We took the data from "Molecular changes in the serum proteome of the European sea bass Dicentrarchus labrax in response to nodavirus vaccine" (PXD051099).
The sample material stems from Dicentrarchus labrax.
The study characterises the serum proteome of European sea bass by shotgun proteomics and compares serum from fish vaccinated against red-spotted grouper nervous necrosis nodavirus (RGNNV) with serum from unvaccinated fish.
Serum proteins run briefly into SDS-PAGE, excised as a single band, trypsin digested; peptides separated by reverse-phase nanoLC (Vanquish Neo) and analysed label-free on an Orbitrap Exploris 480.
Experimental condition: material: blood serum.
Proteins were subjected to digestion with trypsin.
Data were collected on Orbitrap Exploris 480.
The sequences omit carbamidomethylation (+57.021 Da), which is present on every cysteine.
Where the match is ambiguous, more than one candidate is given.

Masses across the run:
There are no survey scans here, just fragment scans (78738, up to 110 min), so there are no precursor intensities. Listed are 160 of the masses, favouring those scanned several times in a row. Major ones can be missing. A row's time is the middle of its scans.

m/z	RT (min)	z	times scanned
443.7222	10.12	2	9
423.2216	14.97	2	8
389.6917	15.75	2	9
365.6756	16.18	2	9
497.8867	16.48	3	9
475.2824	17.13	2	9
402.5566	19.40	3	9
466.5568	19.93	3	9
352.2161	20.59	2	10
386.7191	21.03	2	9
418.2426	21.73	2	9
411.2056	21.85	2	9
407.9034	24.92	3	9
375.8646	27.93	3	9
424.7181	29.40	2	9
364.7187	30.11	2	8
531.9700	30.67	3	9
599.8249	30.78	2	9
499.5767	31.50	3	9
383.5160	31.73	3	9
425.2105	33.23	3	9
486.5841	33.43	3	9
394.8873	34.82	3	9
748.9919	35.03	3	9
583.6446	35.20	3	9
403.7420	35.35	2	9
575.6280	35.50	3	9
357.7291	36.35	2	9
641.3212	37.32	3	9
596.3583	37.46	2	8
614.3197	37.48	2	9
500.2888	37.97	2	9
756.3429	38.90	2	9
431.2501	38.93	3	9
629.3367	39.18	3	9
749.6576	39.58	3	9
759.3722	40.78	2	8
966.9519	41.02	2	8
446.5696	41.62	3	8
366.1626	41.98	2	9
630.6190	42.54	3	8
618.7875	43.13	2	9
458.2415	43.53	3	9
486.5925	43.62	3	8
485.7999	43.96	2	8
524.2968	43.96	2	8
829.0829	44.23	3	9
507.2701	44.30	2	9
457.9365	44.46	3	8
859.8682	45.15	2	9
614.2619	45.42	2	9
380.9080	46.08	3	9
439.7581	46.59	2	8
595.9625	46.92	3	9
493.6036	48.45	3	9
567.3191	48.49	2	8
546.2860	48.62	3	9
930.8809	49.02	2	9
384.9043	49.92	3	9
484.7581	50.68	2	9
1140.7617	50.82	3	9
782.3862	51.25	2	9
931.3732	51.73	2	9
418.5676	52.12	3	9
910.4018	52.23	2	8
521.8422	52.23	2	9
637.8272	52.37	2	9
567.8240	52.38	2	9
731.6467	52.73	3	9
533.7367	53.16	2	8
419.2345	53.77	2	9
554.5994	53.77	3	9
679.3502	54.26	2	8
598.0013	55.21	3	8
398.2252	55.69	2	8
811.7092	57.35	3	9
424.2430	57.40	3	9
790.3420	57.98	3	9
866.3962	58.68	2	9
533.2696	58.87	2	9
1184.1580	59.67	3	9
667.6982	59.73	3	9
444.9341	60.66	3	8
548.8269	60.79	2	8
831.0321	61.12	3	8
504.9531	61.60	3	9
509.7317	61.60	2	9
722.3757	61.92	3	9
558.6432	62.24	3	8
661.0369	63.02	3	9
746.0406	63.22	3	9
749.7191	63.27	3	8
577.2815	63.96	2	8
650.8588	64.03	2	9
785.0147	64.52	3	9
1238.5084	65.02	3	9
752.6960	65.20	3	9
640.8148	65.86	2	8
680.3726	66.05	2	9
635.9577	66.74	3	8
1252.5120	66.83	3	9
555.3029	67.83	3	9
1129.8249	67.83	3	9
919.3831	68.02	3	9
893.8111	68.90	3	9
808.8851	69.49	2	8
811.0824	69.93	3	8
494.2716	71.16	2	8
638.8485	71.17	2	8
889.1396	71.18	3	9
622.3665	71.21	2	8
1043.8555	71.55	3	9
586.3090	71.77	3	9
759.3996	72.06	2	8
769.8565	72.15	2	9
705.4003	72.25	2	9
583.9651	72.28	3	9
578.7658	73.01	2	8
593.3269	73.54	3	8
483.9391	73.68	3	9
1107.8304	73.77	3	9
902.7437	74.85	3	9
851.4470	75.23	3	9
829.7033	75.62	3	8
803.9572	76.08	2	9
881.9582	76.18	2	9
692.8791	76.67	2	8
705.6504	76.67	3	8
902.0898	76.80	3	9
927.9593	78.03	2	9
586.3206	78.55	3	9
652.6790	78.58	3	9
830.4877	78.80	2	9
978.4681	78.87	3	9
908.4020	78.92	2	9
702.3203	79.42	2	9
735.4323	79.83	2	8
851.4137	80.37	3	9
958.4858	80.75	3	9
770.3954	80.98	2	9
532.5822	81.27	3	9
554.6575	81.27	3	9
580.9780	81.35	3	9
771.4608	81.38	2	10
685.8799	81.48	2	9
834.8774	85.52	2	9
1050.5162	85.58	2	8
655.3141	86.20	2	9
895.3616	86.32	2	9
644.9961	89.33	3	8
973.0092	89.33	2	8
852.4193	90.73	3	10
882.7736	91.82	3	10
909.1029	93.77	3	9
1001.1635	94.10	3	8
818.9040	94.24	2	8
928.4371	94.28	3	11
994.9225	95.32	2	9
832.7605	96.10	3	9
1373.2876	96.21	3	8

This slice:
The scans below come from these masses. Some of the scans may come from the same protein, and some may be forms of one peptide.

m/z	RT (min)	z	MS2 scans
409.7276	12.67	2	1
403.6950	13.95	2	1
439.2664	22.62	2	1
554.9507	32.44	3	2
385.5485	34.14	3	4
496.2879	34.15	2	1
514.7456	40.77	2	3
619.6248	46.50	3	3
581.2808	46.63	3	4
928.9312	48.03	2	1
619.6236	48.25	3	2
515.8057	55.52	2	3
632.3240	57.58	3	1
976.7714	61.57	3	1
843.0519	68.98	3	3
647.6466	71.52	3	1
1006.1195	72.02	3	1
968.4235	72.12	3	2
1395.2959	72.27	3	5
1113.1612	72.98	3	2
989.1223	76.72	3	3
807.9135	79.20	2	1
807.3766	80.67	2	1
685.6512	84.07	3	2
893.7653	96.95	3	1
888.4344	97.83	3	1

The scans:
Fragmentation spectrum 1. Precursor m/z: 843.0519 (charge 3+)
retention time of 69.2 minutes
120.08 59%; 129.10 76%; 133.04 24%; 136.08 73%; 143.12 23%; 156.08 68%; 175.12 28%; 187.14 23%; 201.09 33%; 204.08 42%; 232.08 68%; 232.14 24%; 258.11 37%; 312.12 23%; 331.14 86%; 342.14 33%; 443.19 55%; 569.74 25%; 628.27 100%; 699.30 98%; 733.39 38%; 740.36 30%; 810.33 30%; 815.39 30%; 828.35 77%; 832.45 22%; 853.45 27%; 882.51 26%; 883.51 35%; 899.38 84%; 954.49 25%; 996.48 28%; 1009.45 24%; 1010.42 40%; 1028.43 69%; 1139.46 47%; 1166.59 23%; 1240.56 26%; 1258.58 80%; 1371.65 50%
Candidate: SSSDILHLTCSGLQEAEAGQTGEH
Assignment confidence: high, 99%
Next best: none close
Annotation: Imm-C(cam) 133.04 | y1 156.08 | int. EA 201.09 | y3 342.14 | y4 443.19 | y11-H2O++ 569.74 | y6 628.27 | y7 699.30 | b7 740.36 | y8-H2O 810.33 | y8 828.35 | b8 853.45 | y9 899.38 | b9 954.49 | y10-H2O 1010.42 | y10 1028.43 | y11-NH3 1139.46 | b12-H2O 1240.56 | b12 1258.58 | b13 1371.65

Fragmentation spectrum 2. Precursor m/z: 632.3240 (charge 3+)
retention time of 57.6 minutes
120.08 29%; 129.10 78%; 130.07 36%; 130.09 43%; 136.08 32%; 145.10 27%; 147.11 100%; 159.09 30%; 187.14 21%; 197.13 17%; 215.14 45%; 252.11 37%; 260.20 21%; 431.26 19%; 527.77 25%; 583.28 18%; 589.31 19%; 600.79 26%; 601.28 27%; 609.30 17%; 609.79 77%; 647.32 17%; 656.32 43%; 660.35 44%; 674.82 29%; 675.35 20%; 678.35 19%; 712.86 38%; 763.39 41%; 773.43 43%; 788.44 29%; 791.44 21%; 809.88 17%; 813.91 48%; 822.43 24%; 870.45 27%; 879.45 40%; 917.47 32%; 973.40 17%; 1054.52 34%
Candidate: HNGEWRPVIGSDWTLK
Assignment confidence: fairly high, 90%
Next best: none close
Annotation: y1-H2O 129.10 | y1-NH3 130.09 | y1 147.11 | Imm-W 159.09 | b2 252.11 | y2 260.20 | b12++ 674.82 | y14++ 822.43 | y15-H2O++ 870.45 | y15++ 879.45

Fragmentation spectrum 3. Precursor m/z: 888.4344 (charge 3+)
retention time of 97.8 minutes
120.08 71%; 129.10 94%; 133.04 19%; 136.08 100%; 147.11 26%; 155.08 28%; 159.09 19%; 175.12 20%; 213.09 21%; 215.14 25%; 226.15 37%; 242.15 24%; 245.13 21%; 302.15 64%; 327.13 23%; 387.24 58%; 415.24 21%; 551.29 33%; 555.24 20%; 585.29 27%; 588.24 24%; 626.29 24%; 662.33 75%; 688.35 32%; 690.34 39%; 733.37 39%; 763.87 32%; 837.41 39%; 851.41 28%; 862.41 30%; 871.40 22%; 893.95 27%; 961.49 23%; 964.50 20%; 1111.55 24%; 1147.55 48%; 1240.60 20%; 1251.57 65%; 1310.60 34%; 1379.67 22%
Candidate: ELGCGAPSVLQGALYGEVEAPMWTK
Assignment confidence: fairly high, 90%
Next best: none close
Annotation: y1-H2O 129.10 | Imm-C(cam) 133.04 | Imm-Y 136.08 | y1 147.11 | Imm-W 159.09 | a2 215.14 | int. GAL 242.15 | b6 588.24 | y5 662.33 | y6 733.37 | y7 862.41 | b9 871.40 | y10 1147.55 | b13 1240.60 | y11 1310.60

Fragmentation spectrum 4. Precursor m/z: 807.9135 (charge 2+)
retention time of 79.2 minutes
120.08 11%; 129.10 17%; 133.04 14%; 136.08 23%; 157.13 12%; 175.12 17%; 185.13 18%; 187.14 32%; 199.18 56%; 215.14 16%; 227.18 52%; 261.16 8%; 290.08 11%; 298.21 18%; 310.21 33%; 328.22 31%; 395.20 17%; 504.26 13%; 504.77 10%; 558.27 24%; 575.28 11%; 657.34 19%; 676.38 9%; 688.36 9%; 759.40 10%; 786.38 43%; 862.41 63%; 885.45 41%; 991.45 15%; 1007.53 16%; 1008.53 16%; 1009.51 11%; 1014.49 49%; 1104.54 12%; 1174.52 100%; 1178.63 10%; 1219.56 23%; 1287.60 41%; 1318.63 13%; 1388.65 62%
Candidate: ILTLCEVEVYGYR
Assignment confidence: high, 99%
Next best: none close
Annotation: Imm-C(cam) 133.04 | Imm-Y 136.08 | y1 175.12 | int. LT-CO 187.14 | a2 199.18 | int. LT 215.14 | b2 227.18 | int. CE 290.08 | b3-H2O 310.21 | b3 328.22 | y3 395.20 | y4 558.27 | y5 657.34 | y6 786.38 | y7 885.45 | y8 1014.49 | y9 1174.52 | y10 1287.60 | y11 1388.65

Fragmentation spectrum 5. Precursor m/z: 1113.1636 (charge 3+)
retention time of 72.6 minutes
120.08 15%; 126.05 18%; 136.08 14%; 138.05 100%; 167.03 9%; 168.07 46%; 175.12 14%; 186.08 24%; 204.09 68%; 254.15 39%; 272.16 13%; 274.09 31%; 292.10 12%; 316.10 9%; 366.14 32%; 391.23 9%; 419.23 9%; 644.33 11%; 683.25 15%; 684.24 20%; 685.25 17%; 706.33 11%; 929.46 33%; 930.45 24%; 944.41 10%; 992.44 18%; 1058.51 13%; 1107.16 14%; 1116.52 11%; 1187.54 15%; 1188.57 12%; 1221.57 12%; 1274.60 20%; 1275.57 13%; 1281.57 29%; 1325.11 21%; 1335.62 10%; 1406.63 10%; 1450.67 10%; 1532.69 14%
Candidate: YSAIDGNRDPVFDAGSCTHSAEQTNPWWR
Assignment confidence: fairly high, 90%
Next best: none close
Annotation: Imm-F 120.08 | Imm-Y 136.08 | y1 175.12 | int. SAI-H2O 254.15 | int. SAI 272.16 | y4 644.33 | y11++ 706.33 | y16++ 944.41 | b9 992.44 | p-H2O+++ 1107.16 | y8 1116.52 | y9 1187.54 | b11 1188.57 | y10 1274.60 | b24-H2O++ 1281.57 | b12 1335.62 | b13 1450.67

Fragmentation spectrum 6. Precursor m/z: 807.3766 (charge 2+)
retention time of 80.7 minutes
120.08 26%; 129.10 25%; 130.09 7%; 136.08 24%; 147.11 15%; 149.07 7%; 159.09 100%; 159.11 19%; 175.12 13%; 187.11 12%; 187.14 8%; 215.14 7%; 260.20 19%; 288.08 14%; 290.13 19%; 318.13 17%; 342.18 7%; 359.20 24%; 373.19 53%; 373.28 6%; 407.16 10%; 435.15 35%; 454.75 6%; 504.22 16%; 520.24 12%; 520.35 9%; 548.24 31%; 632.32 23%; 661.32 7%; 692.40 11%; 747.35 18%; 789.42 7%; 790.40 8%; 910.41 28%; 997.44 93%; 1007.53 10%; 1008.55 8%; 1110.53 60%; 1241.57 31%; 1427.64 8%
Candidate: SVWMISYDCLPSR
Assignment confidence: high, 99%
Next best: none close
Annotation: Imm-Y 136.08 | Imm-W 159.09 | a2 159.11 | y1 175.12 | b2 187.11 | int. WM-CO 290.13 | int. WM 318.13 | y3-NH3 342.18 | y3 359.20 | b3 373.19 | b4 504.22 | y5 632.32 | y6 747.35 | y7 910.41 | y8 997.44 | y9 1110.53 | y10 1241.57 | y11 1427.64

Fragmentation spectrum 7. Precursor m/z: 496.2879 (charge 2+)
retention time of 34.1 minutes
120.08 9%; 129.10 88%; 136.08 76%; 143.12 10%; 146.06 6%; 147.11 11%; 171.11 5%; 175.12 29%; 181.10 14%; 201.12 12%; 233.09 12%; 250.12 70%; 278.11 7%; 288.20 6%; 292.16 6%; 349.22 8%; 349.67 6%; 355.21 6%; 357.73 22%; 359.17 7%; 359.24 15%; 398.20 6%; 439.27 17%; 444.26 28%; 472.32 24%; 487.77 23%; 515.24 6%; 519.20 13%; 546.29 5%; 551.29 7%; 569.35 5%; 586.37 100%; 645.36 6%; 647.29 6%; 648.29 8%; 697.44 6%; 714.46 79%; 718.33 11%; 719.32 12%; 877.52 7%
Candidate: NYKNLALR
Assignment confidence: high, 99%
Next best: none close
Annotation: Imm-Y 136.08 | y1 175.12 | a2 250.12 | b2 278.11 | y2 288.20 | int. YK 292.16 | y6-NH3++ 349.22 | y6++ 357.73 | y3 359.24 | y7++ 439.27 | y4 472.32 | p-NH3++ 487.77 | y5-NH3 569.35 | y5 586.37 | y6-NH3 697.44 | y6 714.46 | y7 877.52

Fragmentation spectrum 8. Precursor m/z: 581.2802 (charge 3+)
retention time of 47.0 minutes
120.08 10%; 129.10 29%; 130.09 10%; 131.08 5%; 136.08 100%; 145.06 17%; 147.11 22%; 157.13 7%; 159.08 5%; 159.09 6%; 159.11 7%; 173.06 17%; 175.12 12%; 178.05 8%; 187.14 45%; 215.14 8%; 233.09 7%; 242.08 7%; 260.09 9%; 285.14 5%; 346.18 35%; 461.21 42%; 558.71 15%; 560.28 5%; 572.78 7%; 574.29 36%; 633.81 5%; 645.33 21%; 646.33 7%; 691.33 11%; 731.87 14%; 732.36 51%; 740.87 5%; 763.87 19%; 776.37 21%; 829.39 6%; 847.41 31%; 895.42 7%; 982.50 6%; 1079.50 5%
Candidate: YVHTFGAAYSAIDGNR
Assignment confidence: high, 99%
Next best: none close
Annotation: Imm-F 120.08 | int. SA-CO 131.08 | Imm-Y 136.08 | int. DG-CO 145.06 | int. SA 159.08 | int. DG 173.06 | y1 175.12 | y3 346.18 | y4 461.21 | y5 574.29 | y6 645.33 | y7 732.36 | b7 776.37 | b8-H2O 829.39 | b8 847.41 | y8 895.42 | b10-H2O 1079.50

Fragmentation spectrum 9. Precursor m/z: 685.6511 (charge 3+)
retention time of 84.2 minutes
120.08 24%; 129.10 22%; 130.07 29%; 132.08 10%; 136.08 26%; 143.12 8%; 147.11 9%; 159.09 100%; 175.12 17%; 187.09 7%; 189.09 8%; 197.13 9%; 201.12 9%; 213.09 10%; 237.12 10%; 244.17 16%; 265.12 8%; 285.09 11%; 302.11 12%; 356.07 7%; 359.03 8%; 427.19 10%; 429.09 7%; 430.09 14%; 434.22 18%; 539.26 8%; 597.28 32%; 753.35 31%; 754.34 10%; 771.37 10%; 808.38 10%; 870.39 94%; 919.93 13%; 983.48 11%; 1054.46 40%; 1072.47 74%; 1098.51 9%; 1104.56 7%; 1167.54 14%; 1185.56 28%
Candidate: ESSDRPVWDIWSYCVR
Assignment confidence: high, 99%
Next best: none close
Annotation: Imm-Y 136.08 | Imm-W 159.09 | y1 175.12 | a2 189.09 | int. PV 197.13 | int. WD 302.11 | y6-NH3++ 427.19 | y3 434.22 | y4 597.28 | b7-H2O 753.35 | b7-NH3 754.34 | b7 771.37 | y6 870.39 | y14++ 919.93 | y7 983.48 | b9-H2O 1054.46 | b9 1072.47 | y8 1098.51 | b10-H2O 1167.54 | b10 1185.56

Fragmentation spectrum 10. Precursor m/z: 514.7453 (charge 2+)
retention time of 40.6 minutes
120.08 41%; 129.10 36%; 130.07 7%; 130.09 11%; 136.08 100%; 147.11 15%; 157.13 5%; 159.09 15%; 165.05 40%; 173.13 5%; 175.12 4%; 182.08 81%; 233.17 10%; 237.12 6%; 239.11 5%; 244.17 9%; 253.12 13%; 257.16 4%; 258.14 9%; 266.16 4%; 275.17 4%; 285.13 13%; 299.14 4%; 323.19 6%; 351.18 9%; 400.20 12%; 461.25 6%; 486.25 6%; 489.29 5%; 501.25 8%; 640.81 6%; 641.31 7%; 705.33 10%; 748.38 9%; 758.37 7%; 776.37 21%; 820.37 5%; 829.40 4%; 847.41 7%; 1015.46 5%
Relative to scan 8, the neutral mass is about 713.34 Da lighter. The peaks in common include that scan's b7 and b8. Moved by the same mass: that scan's y8 to 182.08 (y1 here).
Candidate: YVHTFGAAY
Assignment confidence: high, 99%
Next best: none close
Annotation: Imm-F 120.08 | Imm-Y 136.08 | y1 182.08 | int. HT 239.11 | y2 253.12 | b3 400.20 | b4 501.25 | b6 705.33 | a7 748.38 | b7-H2O 758.37 | b7 776.37 | b8-H2O 829.40 | b8 847.41

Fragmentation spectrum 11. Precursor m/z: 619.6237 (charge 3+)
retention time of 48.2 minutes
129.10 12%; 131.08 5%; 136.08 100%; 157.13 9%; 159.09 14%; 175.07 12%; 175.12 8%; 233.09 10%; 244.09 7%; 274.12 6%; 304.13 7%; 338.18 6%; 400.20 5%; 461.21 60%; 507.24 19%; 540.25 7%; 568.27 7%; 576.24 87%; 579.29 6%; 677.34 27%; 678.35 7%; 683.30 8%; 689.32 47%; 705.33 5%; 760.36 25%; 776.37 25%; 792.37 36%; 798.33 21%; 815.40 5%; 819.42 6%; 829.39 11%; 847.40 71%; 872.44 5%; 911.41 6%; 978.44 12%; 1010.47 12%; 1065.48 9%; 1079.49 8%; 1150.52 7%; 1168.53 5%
Against scan 8, the neutral mass is about 115.03 Da heavier. Recurring here: scan 8's b7 and b8. Moved by the same mass: that scan's y3 to 461.21 (y4 here), y4 to 576.24 (y5 here), y5 to 689.32 (y6 here), y6 to 760.36 (y7 here).
Candidate: YVHTFGAAYSAIDGNRD
Assignment confidence: high, 99%
Next best: none close
Annotation: Imm-Y 136.08 | int. VHT 338.18 | b3 400.20 | y4 461.21 | b10-H2O++ 540.25 | y5 576.24 | a6 677.34 | y6 689.32 | b6 705.33 | y7 760.36 | b7 776.37 | a8 819.42 | b8-H2O 829.39 | b8 847.40 | b9 1010.47 | b10-H2O 1079.49 | b11-H2O 1150.52 | b11 1168.53

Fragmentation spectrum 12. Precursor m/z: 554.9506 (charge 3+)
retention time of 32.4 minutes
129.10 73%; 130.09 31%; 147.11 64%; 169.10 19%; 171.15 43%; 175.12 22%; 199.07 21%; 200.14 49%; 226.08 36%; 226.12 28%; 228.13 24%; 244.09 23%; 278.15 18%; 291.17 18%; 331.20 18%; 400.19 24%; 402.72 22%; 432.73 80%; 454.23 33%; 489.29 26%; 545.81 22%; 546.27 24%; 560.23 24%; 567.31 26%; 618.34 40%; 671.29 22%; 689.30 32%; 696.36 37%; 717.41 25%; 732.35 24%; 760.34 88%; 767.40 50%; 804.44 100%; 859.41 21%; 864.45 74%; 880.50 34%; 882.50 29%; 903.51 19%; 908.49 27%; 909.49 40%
Candidate: RLDCGSAVSVEWRK
Assignment confidence: high, 99%
Next best: none close
Annotation: y1-H2O 129.10 | y1-NH3 130.09 | y1 147.11 | y6++ 402.72 | y3 489.29 | y4 618.34 | b6-H2O 671.29 | b6 689.30 | y5 717.41 | a7 732.35 | b7 760.34 | y6 804.44 | b8 859.41 | y7 903.51
Probably co-isolated: ENPAEIYSGK, 2+, precursor 554.27. Ions: b2 244.09 | y3 291.17 | y4 454.23 | y5 567.31 | y6 696.36 | y7 767.40 | y8 864.45

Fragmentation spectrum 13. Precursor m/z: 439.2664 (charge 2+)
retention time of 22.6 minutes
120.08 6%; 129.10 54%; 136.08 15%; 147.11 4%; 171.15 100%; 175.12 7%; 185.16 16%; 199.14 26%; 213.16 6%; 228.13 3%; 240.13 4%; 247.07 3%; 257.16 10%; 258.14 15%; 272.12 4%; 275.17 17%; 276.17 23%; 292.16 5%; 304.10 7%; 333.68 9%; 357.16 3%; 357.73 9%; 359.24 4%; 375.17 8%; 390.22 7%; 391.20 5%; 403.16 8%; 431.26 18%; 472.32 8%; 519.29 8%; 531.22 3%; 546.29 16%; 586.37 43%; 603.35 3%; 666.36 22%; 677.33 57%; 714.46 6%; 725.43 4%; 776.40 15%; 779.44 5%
Compared with scan 7, this peptide measures about 114.04 Da lighter. Shared peaks include that scan's y1, y3, y4, y5, y6 and y6++.
Candidate: YKNLALR
Assignment confidence: high, 98%
Next best: none close
Annotation: Imm-Y 136.08 | y1 175.12 | b2 292.16 | y6++ 357.73 | y3 359.24 | y4 472.32 | b4 519.29 | y5 586.37 | y6 714.46

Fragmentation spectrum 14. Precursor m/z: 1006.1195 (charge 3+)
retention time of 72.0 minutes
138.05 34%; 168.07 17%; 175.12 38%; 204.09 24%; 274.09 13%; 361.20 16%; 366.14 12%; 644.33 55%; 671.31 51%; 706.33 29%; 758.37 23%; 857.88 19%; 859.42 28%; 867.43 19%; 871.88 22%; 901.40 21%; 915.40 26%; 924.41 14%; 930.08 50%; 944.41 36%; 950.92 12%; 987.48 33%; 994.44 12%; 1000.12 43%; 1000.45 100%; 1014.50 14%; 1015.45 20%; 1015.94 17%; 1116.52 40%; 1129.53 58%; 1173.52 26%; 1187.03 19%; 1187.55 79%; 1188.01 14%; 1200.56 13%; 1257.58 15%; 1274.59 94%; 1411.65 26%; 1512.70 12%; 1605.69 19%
Compared with scan 5, this peptide measures about 321.13 Da lighter. Shared peaks include that scan's y1, y4, y8, y10, y11++ and y16++. Shifted by that mass: scan 5's b9 to 671.31 (b6 here), b11 to 867.43 (b8 here), b12 to 1014.50 (b9 here), b13 to 1129.53 (b10 here).
Candidate: IDGNRDPVFDAGSCTHSAEQTNPWWR
Assignment confidence: high, 99%
Next best: none close
Annotation: y1 175.12 | y2 361.20 | y4 644.33 | b6 671.31 | y11++ 706.33 | y5 758.37 | y6 859.42 | b8 867.43 | b16++ 871.88 | b17++ 915.40 | y24+++ 930.08 | y16++ 944.41 | b18++ 950.92 | y7 987.48 | p-H2O+++ 1000.12 | p-NH3+++ 1000.45 | b9 1014.50 | y8 1116.52 | b10 1129.53 | y20++ 1173.52 | b11 1200.56 | b12 1257.58 | y10 1274.59 | y11 1411.65 | y12 1512.70 | b15 1605.69

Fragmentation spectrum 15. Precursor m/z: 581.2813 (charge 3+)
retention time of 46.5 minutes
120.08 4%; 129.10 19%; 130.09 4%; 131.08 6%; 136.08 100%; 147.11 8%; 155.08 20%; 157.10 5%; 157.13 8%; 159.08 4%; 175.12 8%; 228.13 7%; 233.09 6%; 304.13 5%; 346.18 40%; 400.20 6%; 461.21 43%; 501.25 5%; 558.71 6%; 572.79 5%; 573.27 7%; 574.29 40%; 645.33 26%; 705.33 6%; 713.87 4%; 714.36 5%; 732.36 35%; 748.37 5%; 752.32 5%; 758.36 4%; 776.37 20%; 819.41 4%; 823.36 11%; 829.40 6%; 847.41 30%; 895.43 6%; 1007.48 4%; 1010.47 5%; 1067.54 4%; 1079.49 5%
Same precursor as scan 8 and at about the same time. Recurring here: scan 8's b8, y1, y3, y4, y5, y6, y7 and y8.
Candidate: YVHTFGAAYSAIDGNR
Assignment confidence: high, 99%
Next best: none close
Annotation: Imm-F 120.08 | int. SA-CO 131.08 | Imm-Y 136.08 | int. SA 159.08 | y1 175.12 | y3 346.18 | b3 400.20 | y4 461.21 | b4 501.25 | y5 574.29 | y6 645.33 | b6 705.33 | y7 732.36 | b7-H2O 758.36 | b7 776.37 | a8 819.41 | b8-H2O 829.40 | b8 847.41 | y8 895.43 | b9 1010.47 | b10-H2O 1079.49

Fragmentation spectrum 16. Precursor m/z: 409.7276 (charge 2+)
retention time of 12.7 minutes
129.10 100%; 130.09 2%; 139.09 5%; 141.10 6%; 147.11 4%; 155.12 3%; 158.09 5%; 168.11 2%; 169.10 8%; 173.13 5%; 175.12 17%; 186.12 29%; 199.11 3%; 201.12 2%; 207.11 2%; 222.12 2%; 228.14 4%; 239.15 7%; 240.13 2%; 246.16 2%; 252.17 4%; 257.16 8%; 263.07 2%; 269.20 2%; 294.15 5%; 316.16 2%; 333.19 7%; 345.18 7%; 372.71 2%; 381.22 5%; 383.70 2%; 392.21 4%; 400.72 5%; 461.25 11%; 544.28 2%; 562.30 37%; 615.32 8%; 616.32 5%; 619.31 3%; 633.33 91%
Candidate: GKATQSAR
Assignment confidence: high, 99%
Next best: none close
Annotation: y1-NH3 158.09 | b2-H2O 168.11 | b2-NH3 169.10 | y1 175.12 | b2 186.12 | y4-H2O++ 222.12 | b3-H2O 239.15 | y2 246.16 | b3 257.16 | y3-NH3 316.16 | y3 333.19 | y7-NH3++ 372.71 | y7++ 381.22 | p-H2O++ 400.72 | y4 461.25 | y5-H2O 544.28 | y5 562.30 | y6-H2O 615.32 | y6 633.33

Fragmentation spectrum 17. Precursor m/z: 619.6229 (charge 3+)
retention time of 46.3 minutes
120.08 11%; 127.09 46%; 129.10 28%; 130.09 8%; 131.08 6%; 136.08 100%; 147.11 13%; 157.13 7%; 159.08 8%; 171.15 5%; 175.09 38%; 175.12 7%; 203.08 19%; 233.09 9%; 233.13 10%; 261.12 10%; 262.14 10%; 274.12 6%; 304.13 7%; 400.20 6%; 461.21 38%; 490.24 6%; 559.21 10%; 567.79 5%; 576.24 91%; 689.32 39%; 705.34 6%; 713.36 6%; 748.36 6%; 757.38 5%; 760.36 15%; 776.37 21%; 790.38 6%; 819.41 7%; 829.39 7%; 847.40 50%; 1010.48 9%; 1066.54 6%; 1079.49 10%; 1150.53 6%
The same precursor as scan 11, but 2 min earlier. Recurring here: scan 11's b6, b7, b8, b9, y4, y5, y6 and y7.
Candidate: YVHTFGAAYSAIDGNRD
Assignment confidence: high, 99%
Next best: none close
Annotation: Imm-F 120.08 | int. SA-CO 131.08 | Imm-Y 136.08 | int. SA 159.08 | b3 400.20 | y4 461.21 | y5-NH3 559.21 | y5 576.24 | y6 689.32 | b6 705.34 | y7 760.36 | b7 776.37 | a8 819.41 | b8-H2O 829.39 | b8 847.40 | b9 1010.48 | b10-H2O 1079.49 | b11-H2O 1150.53

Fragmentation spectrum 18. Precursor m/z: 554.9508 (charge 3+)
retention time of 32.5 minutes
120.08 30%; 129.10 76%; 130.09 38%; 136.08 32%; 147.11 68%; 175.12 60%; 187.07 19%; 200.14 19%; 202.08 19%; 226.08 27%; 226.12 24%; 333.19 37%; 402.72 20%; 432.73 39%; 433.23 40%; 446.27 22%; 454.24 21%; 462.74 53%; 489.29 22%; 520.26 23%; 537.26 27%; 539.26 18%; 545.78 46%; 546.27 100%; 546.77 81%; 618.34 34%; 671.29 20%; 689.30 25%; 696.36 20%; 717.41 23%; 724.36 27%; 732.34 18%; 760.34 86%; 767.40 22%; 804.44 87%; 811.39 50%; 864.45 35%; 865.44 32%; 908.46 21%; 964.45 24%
The same precursor as scan 12 and at about the same time. Recurring here: that scan's b6, b7, y1, y3, y4, y5, y6 and y6++.
Candidate: RLDCGSAVSVEWRK
Assignment confidence: high, 99%
Next best: none close
Annotation: y1-H2O 129.10 | y1-NH3 130.09 | y1 147.11 | y6++ 402.72 | y3 489.29 | y4 618.34 | b6-H2O 671.29 | b6 689.30 | y5 717.41 | a7 732.34 | b7 760.34 | y6 804.44

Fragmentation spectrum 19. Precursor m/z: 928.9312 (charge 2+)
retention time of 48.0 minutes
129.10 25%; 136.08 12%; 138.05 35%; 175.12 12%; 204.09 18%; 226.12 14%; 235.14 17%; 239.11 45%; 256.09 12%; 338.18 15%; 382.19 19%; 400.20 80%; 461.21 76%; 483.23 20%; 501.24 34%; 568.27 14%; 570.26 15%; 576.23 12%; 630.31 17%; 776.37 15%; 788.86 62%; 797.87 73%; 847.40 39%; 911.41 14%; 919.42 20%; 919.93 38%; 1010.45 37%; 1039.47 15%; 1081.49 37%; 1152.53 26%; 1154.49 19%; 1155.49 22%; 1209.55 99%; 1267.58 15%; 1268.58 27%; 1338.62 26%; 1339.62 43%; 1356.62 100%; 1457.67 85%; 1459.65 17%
Same neutral mass as scan 17, in a different charge state, but 2 min later. Recurring here: that scan's b3, b7, y4 and y5.
Candidate: YVHTFGAAYSAIDGNRD
Assignment confidence: high, 99%
Next best: none close
Annotation: Imm-Y 136.08 | a2 235.14 | int. HT 239.11 | int. VHT 338.18 | b3-H2O 382.19 | b3 400.20 | y4 461.21 | b4-H2O 483.23 | b4 501.24 | y5 576.23 | b5-H2O 630.31 | b7 776.37 | y15-H2O++ 788.86 | y15++ 797.87 | p-H2O++ 919.93 | y10 1081.49 | y11 1152.53 | y12 1209.55 | y13-H2O 1338.62 | y13 1356.62 | y14 1457.67

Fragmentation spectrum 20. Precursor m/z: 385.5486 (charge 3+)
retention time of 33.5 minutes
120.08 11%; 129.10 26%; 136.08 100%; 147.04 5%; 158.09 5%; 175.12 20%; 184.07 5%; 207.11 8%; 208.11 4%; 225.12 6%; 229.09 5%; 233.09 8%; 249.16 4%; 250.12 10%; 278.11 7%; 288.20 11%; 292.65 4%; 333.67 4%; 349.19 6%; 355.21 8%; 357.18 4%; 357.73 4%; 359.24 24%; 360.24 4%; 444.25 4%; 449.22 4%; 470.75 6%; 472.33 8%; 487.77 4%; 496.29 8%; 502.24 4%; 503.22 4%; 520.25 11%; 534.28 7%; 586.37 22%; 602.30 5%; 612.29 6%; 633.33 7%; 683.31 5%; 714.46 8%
Against scan 7, this peptide measures about 163.06 Da heavier. The peaks in common include that scan's y1, y2, y3, y4, y5, y6 and y6++.
Candidate: YNYKNLALR
Assignment confidence: high, 99%
Next best: none close
Annotation: Imm-Y 136.08 | y1-NH3 158.09 | y1 175.12 | a2 250.12 | b2 278.11 | y2 288.20 | y6++ 357.73 | y3 359.24 | y4 472.33 | y8-NH3++ 487.77 | y8++ 496.29 | int. NYKN 520.25 | y5 586.37 | b5 683.31 | y6 714.46

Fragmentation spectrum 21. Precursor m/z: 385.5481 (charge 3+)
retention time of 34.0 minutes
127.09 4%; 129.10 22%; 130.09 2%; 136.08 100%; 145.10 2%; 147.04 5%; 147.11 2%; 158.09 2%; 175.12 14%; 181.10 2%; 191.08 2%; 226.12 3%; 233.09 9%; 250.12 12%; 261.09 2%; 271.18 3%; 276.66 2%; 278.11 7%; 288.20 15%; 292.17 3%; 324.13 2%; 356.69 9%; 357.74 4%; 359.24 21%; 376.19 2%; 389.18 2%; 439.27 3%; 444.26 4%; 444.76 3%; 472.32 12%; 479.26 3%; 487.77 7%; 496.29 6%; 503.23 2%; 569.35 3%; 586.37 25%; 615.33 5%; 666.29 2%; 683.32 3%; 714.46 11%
The same precursor as scan 20. Recurring here: that scan's y1, y2, y3, y4, y5, y6, y6++ and y8++.
Candidate: YNYKNLALR
Assignment confidence: high, 99%
Next best: none close
Annotation: Imm-Y 136.08 | y1-NH3 158.09 | y1 175.12 | a2 250.12 | b2-NH3 261.09 | y2-NH3 271.18 | b2 278.11 | y2 288.20 | int. YK 292.17 | y6++ 357.74 | y3 359.24 | y7++ 439.27 | y4 472.32 | y8-NH3++ 487.77 | y8++ 496.29 | y5 586.37 | b5-NH3 666.29 | b5 683.32 | y6 714.46

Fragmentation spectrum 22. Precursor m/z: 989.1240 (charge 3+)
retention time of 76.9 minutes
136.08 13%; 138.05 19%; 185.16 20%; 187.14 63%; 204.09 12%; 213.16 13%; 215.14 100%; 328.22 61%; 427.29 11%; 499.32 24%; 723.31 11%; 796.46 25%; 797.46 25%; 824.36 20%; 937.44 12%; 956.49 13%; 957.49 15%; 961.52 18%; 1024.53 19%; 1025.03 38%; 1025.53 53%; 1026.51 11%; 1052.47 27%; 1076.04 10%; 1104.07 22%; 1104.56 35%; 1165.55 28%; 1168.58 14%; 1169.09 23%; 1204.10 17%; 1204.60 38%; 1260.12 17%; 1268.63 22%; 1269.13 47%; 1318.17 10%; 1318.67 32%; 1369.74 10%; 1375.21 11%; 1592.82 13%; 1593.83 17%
Candidate: SGSALRDCVTSESSSYILDLTCSDSVR
Assignment confidence: low, 60%
Next best: none close
Annotation: Imm-Y 136.08 | y6 723.31 | y7 824.36 | y8 937.44 | y9 1052.47 | y10 1165.55

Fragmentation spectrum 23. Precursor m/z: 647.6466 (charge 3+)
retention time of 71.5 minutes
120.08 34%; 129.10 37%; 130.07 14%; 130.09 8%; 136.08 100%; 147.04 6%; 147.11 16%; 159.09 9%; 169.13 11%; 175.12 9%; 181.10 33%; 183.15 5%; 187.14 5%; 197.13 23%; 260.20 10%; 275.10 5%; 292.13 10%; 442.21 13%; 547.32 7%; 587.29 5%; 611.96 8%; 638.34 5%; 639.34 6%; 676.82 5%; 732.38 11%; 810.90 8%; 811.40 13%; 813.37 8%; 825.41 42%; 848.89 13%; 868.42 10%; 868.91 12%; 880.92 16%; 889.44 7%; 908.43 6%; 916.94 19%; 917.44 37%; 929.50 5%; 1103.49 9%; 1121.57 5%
Candidate: YQGEWRPAFGSDWTLK
Assignment confidence: high, 99%
Next best: none close
Annotation: Imm-F 120.08 | y1-H2O 129.10 | y1-NH3 130.09 | Imm-Y 136.08 | y1 147.11 | Imm-W 159.09 | y2 260.20 | b2-NH3 275.10 | b2 292.13 | y4 547.32 | y11++ 639.34 | y12++ 732.38 | y14++ 825.41 | y15-NH3++ 880.92 | y15++ 889.44 | b7 917.44 | y10 1121.57

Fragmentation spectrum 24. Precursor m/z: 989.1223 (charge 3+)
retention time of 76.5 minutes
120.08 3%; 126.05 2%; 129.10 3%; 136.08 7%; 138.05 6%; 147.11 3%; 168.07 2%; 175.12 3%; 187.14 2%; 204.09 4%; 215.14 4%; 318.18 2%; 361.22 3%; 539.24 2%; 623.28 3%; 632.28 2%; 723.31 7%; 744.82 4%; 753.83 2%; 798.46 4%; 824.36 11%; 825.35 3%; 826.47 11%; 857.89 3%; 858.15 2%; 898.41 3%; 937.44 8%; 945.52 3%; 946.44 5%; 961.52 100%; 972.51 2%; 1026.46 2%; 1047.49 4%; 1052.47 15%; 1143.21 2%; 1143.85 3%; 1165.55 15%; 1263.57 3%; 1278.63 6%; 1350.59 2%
Candidate: SGSALRDCVTSESSSYILDLTCSDSVR
Assignment confidence: fairly high, 90%
Next best: none close
Annotation: Imm-Y 136.08 | y1 175.12 | y3 361.22 | b12-H2O++ 623.28 | b12++ 632.28 | y6 723.31 | b15-H2O++ 753.83 | y7 824.36 | y8 937.44 | b9 946.44 | b10 1047.49 | y9 1052.47 | y10 1165.55 | b12 1263.57 | y11 1278.63 | b13 1350.59

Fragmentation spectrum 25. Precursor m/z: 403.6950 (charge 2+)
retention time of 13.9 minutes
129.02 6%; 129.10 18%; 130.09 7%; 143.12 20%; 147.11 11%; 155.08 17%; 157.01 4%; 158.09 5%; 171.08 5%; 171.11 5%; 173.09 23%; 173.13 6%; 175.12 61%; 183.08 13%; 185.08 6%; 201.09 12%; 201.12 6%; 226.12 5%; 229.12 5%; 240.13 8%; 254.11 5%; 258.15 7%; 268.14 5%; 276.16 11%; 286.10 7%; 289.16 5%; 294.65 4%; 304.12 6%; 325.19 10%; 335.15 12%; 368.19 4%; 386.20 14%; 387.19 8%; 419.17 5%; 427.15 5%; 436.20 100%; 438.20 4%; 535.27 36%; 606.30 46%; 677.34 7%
Candidate: EAAVTCR
Assignment confidence: high, 99%
Next best: none close
Annotation: int. AV-CO 143.12 | y1-NH3 158.09 | int. AV 171.11 | a2 173.09 | int. VT-CO 173.13 | y1 175.12 | b2-H2O 183.08 | b2 201.09 | int. VT 201.12 | b3-H2O 254.11 | y4++ 268.14 | y5-H2O++ 294.65 | y2 335.15 | y3-NH3 419.17 | y3 436.20 | y4 535.27 | y5 606.30 | y6 677.34

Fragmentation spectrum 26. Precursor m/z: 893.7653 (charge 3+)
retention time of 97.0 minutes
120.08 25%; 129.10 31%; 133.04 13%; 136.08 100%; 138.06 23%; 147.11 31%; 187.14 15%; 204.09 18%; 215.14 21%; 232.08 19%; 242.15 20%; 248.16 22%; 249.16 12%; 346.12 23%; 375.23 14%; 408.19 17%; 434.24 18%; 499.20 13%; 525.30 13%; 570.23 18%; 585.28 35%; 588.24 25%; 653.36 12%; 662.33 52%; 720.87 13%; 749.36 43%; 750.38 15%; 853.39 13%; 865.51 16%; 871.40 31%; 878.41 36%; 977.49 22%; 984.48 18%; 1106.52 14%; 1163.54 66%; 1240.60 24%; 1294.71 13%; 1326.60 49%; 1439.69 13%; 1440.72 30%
Candidate: ELGCGAPSVLQGALYGEVESPMWTK
Assignment confidence: fairly high, 90%
Next best: none close
Annotation: y1-H2O 129.10 | Imm-C(cam) 133.04 | Imm-Y 136.08 | y1 147.11 | a2 215.14 | int. LQ 242.15 | y2 248.16 | int. GCGA 346.12 | y3 434.24 | b5-H2O 499.20 | int. PSVLQ 525.30 | b6-H2O 570.23 | b6 588.24 | y5 662.33 | y6 749.36 | b9-H2O 853.39 | b9 871.40 | y7 878.41 | y8 977.49 | b10 984.48 | y9 1106.52 | y10 1163.54 | b13 1240.60 | y11 1326.60 | y12 1439.69

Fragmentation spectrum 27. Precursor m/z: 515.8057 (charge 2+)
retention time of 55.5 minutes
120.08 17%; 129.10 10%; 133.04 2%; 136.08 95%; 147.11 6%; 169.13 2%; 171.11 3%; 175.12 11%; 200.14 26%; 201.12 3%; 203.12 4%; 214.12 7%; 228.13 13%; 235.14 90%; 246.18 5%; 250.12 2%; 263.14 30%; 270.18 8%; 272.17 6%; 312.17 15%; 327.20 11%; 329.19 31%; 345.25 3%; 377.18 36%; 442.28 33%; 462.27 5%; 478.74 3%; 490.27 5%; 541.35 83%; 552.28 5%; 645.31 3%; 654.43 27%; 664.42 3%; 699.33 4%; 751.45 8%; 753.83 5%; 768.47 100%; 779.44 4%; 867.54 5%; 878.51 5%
Candidate: YVNIVIPGR
Assignment confidence: high, 99%
Next best: none close
Annotation: Imm-Y 136.08 | y1 175.12 | int. NI-CO 200.14 | int. VN 214.12 | int. NI 228.13 | a2 235.14 | b2 263.14 | y3-NH3 312.17 | int. VNI 327.20 | y3 329.19 | b3 377.18 | y4 442.28 | a4 462.27 | b4 490.27 | y5 541.35 | y6 654.43 | y7-NH3 751.45 | y7 768.47 | y8 867.54

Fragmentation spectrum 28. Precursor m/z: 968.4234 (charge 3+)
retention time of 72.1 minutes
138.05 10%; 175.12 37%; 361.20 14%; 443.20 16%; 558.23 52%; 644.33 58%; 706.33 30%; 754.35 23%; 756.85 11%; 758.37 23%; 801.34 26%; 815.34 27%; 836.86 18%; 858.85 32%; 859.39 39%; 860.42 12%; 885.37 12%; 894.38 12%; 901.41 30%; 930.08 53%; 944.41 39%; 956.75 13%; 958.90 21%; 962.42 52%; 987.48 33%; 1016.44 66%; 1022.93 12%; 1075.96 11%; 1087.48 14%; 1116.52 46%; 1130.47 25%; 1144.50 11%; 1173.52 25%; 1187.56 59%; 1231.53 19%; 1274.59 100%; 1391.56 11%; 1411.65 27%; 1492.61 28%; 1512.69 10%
Against scan 14, the neutral mass is about 113.09 Da lighter. Recurring here: that scan's y8, y10, y11, y11++, y12, y16++, y20++ and y24+++. Moved by the same mass: scan 14's b6 to 558.23 (b5 here), b8 to 754.35 (b7 here), b9 to 901.41 (b8 here), b10 to 1016.44 (b9 here), b11 to 1087.48 (b10 here).
Candidate: DGNRDPVFDAGSCTHSAEQTNPWWR
Assignment confidence: high, 99%
Next best: none close
Annotation: y1 175.12 | y2 361.20 | b4 443.20 | b5 558.23 | y4 644.33 | y11++ 706.33 | b7 754.35 | y12++ 756.85 | y5 758.37 | b15++ 815.34 | b16++ 858.85 | b17-H2O++ 885.37 | b17++ 894.38 | b8 901.41 | y24+++ 930.08 | y16++ 944.41 | b18++ 958.90 | p-H2O+++ 962.42 | y7 987.48 | b9 1016.44 | b19++ 1022.93 | b10 1087.48 | y8 1116.52 | b21++ 1130.47 | b11 1144.50 | y20++ 1173.52 | y9 1187.56 | b12 1231.53 | y10 1274.59 | b13 1391.56 | y11 1411.65 | b14 1492.61 | y12 1512.69

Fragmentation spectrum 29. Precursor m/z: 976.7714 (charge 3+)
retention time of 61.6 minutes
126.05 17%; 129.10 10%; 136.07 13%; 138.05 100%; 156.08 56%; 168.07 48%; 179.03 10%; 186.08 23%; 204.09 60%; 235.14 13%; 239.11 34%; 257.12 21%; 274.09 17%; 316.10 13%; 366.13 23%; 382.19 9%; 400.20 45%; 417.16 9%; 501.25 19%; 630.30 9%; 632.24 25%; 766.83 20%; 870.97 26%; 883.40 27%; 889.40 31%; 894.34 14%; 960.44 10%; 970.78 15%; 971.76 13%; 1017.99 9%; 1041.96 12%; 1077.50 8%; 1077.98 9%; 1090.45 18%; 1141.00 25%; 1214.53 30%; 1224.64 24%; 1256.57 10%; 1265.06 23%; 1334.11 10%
Candidate: YVHTFGAAYSAIDGNRDPVFDAGSCTH
Assignment confidence: fairly high, 90%
Next best: none close
Annotation: Imm-Y 136.07 | y1 156.08 | a2 235.14 | y2-H2O 239.11 | y2 257.12 | b3-H2O 382.19 | b3 400.20 | y3 417.16 | b4 501.25 | b5-H2O 630.30 | y6 632.24 | y14++ 766.83 | y25+++ 889.40 | y8 894.34 | p-H2O+++ 970.78 | b19++ 1017.99 | y10 1090.45 | y22++ 1141.00 | y23++ 1214.53 | b24++ 1256.57 | y24++ 1265.06

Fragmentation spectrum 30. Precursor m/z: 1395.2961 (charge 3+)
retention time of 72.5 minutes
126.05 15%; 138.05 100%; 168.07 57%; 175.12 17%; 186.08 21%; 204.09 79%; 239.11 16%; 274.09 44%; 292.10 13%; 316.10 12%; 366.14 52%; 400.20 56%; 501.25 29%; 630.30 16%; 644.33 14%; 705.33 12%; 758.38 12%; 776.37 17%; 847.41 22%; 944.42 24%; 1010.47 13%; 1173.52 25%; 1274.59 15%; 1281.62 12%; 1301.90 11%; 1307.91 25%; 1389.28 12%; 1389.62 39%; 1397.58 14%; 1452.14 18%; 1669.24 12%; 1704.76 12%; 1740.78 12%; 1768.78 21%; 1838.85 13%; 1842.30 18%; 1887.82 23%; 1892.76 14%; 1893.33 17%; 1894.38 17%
Against scan 5, the neutral mass is about 846.40 Da heavier. Recurring here: that scan's y1, y4, y10 and y16++. Shifted by that mass: that scan's b9 to 1838.85 (b17 here).
Candidate: YVHTFGAAYSAIDGNRDPVFDAGSCTHSAEQTNPWWR
Assignment confidence: fairly high, 90%
Next best: none close
Annotation: y1 175.12 | int. HT 239.11 | b3 400.20 | b4 501.25 | b5-H2O 630.30 | y4 644.33 | b6 705.33 | y5 758.38 | b7 776.37 | b8 847.41 | y16++ 944.42 | b9 1010.47 | y20++ 1173.52 | y10 1274.59 | b12 1281.62 | y35+++ 1307.91 | p-H2O+++ 1389.28 | p-NH3+++ 1389.62 | y25++ 1452.14 | y29++ 1669.24 | y30++ 1704.76 | y32++ 1768.78 | b17 1838.85 | y33++ 1842.30 | y16 1887.82

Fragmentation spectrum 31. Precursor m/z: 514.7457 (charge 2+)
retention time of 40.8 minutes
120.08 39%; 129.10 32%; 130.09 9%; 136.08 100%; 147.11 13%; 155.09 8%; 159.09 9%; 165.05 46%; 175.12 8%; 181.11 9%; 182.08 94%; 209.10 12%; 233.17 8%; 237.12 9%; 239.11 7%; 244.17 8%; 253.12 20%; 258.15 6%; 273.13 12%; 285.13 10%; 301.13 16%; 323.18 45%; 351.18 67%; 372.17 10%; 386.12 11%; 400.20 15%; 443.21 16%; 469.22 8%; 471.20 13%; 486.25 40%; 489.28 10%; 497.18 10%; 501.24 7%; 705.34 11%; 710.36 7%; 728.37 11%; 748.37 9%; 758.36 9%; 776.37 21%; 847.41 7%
The same precursor as scan 10 and at about the same time. The peaks in common include scan 10's b3, b4, b6, b7, b8, y1 and y2.
Candidate: YVHTFGAAY
Assignment confidence: high, 98%
Next best: none close
Annotation: Imm-F 120.08 | Imm-Y 136.08 | y1 182.08 | int. HT 239.11 | y2 253.12 | b3 400.20 | int. HTFG 443.21 | b4 501.24 | b6 705.34 | a7 748.37 | b7-H2O 758.36 | b7 776.37 | b8 847.41

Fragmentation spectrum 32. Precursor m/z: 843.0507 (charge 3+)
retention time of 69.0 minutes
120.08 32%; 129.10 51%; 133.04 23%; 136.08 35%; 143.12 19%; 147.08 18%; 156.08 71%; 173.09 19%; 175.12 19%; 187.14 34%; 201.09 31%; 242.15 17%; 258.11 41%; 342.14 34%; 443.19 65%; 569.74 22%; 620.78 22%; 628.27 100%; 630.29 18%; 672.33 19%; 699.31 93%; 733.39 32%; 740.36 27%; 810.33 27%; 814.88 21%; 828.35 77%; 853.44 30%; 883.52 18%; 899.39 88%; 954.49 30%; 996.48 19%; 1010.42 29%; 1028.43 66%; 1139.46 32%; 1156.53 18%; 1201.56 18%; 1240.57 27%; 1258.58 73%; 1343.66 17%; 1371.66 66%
Same precursor as scan 1 and at about the same time. Recurring here: scan 1's y1, y3, y4, y6, y7, y8, y9 and y10.
Candidate: SSSDILHLTCSGLQEAEAGQTGEH
Assignment confidence: high, 99%
Next best: none close
Annotation: Imm-C(cam) 133.04 | a2 147.08 | y1 156.08 | int. EA-CO 173.09 | int. EA 201.09 | int. LQ 242.15 | int. QE 258.11 | y3 342.14 | y4 443.19 | y11-H2O++ 569.74 | b12-H2O++ 620.78 | y6 628.27 | y7 699.31 | b7 740.36 | y8-H2O 810.33 | b15++ 814.88 | y8 828.35 | b8 853.44 | y9 899.39 | b9 954.49 | y10-H2O 1010.42 | y10 1028.43 | y11-NH3 1139.46 | b11 1201.56 | b12-H2O 1240.57 | b12 1258.58 | a13 1343.66 | b13 1371.66

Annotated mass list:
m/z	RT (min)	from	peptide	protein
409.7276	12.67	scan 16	GKATQSAR	Fucose binding lectin (B5AXH0)
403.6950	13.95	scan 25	EAAVTCR	SRCR domain-containing protein (A0A8P4KE18)
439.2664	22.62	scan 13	YKNLALR	Fucose binding lectin (B5AXH0)
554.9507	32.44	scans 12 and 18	RLDCGSAVSVEWRK	SRCR domain-containing protein (A0A8P4KE18)
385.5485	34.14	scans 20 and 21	YNYKNLALR	Fucose binding lectin (B5AXH0)
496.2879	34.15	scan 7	NYKNLALR	Fucose binding lectin (B5AXH0)
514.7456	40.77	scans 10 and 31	YVHTFGAAY	Fucose binding lectin (B5AXH0)
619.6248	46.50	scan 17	YVHTFGAAYSAIDGNRD	Fucose binding lectin (B5AXH0)
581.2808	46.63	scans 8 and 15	YVHTFGAAYSAIDGNR	Fucose binding lectin (B5AXH0)
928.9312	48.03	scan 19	YVHTFGAAYSAIDGNRD	Fucose binding lectin (B5AXH0)
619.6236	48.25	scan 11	YVHTFGAAYSAIDGNRD	Fucose binding lectin (B5AXH0)
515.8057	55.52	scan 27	YVNIVIPGR	a variant or close relative of Fucose binding lectin (B5AXH0)
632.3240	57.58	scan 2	HNGEWRPVIGSDWTLK	SRCR domain-containing protein (A0A8P4KE18)
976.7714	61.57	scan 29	YVHTFGAAYSAIDGNRDPVFDAGSCTH	Fucose binding lectin (B5AXH0)
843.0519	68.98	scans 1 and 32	SSSDILHLTCSGLQEAEAGQTGEH	SRCR domain-containing protein (A0A8P4KE18)
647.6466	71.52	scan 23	YQGEWRPAFGSDWTLK	SRCR domain-containing protein (A0A8P4KE18)
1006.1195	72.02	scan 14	IDGNRDPVFDAGSCTHSAEQTNPWWR	Fucose binding lectin (B5AXH0)
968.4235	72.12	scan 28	DGNRDPVFDAGSCTHSAEQTNPWWR	Fucose binding lectin (B5AXH0)
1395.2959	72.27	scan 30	YVHTFGAAYSAIDGNRDPVFDAGSCTHSAEQTNPWWR	Fucose binding lectin (B5AXH0)
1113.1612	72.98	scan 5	YSAIDGNRDPVFDAGSCTHSAEQTNPWWR	Fucose binding lectin (B5AXH0)
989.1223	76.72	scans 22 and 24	SGSALRDCVTSESSSYILDLTCSDSVR	SRCR domain-containing protein (A0A8P4KE18)
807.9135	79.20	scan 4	ILTLCEVEVYGYR	a variant or close relative of Fucose binding lectin (B5AXH0)
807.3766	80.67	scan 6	SVWMISYDCLPSR	SRCR domain-containing protein (A0A8P4KE18)
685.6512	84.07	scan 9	ESSDRPVWDIWSYCVR	SRCR domain-containing protein (A0A8P4KE18)
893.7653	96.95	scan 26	ELGCGAPSVLQGALYGEVESPMWTK	-
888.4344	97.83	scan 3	ELGCGAPSVLQGALYGEVEAPMWTK	SRCR domain-containing protein (A0A8P4KE18)

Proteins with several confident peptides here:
- Scans 1, 2, 3, 6, 9, 12, 18, 23, 24, 25 and 32: 9 peptides of SRCR domain-containing protein (A0A8P4KE18). These scans cover residues 59-74, 95-137, 179-203, 258-294, 300-312 and 323-346 of its 346 residues. Scan 22 may belong here too.
- Scans 4, 5, 7, 8, 10, 11, 13, 14, 15, 16, 17, 19, 20, 21, 27, 28, 29, 30 and 31: 14 peptides of Fucose binding lectin (B5AXH0) or of its close relatives.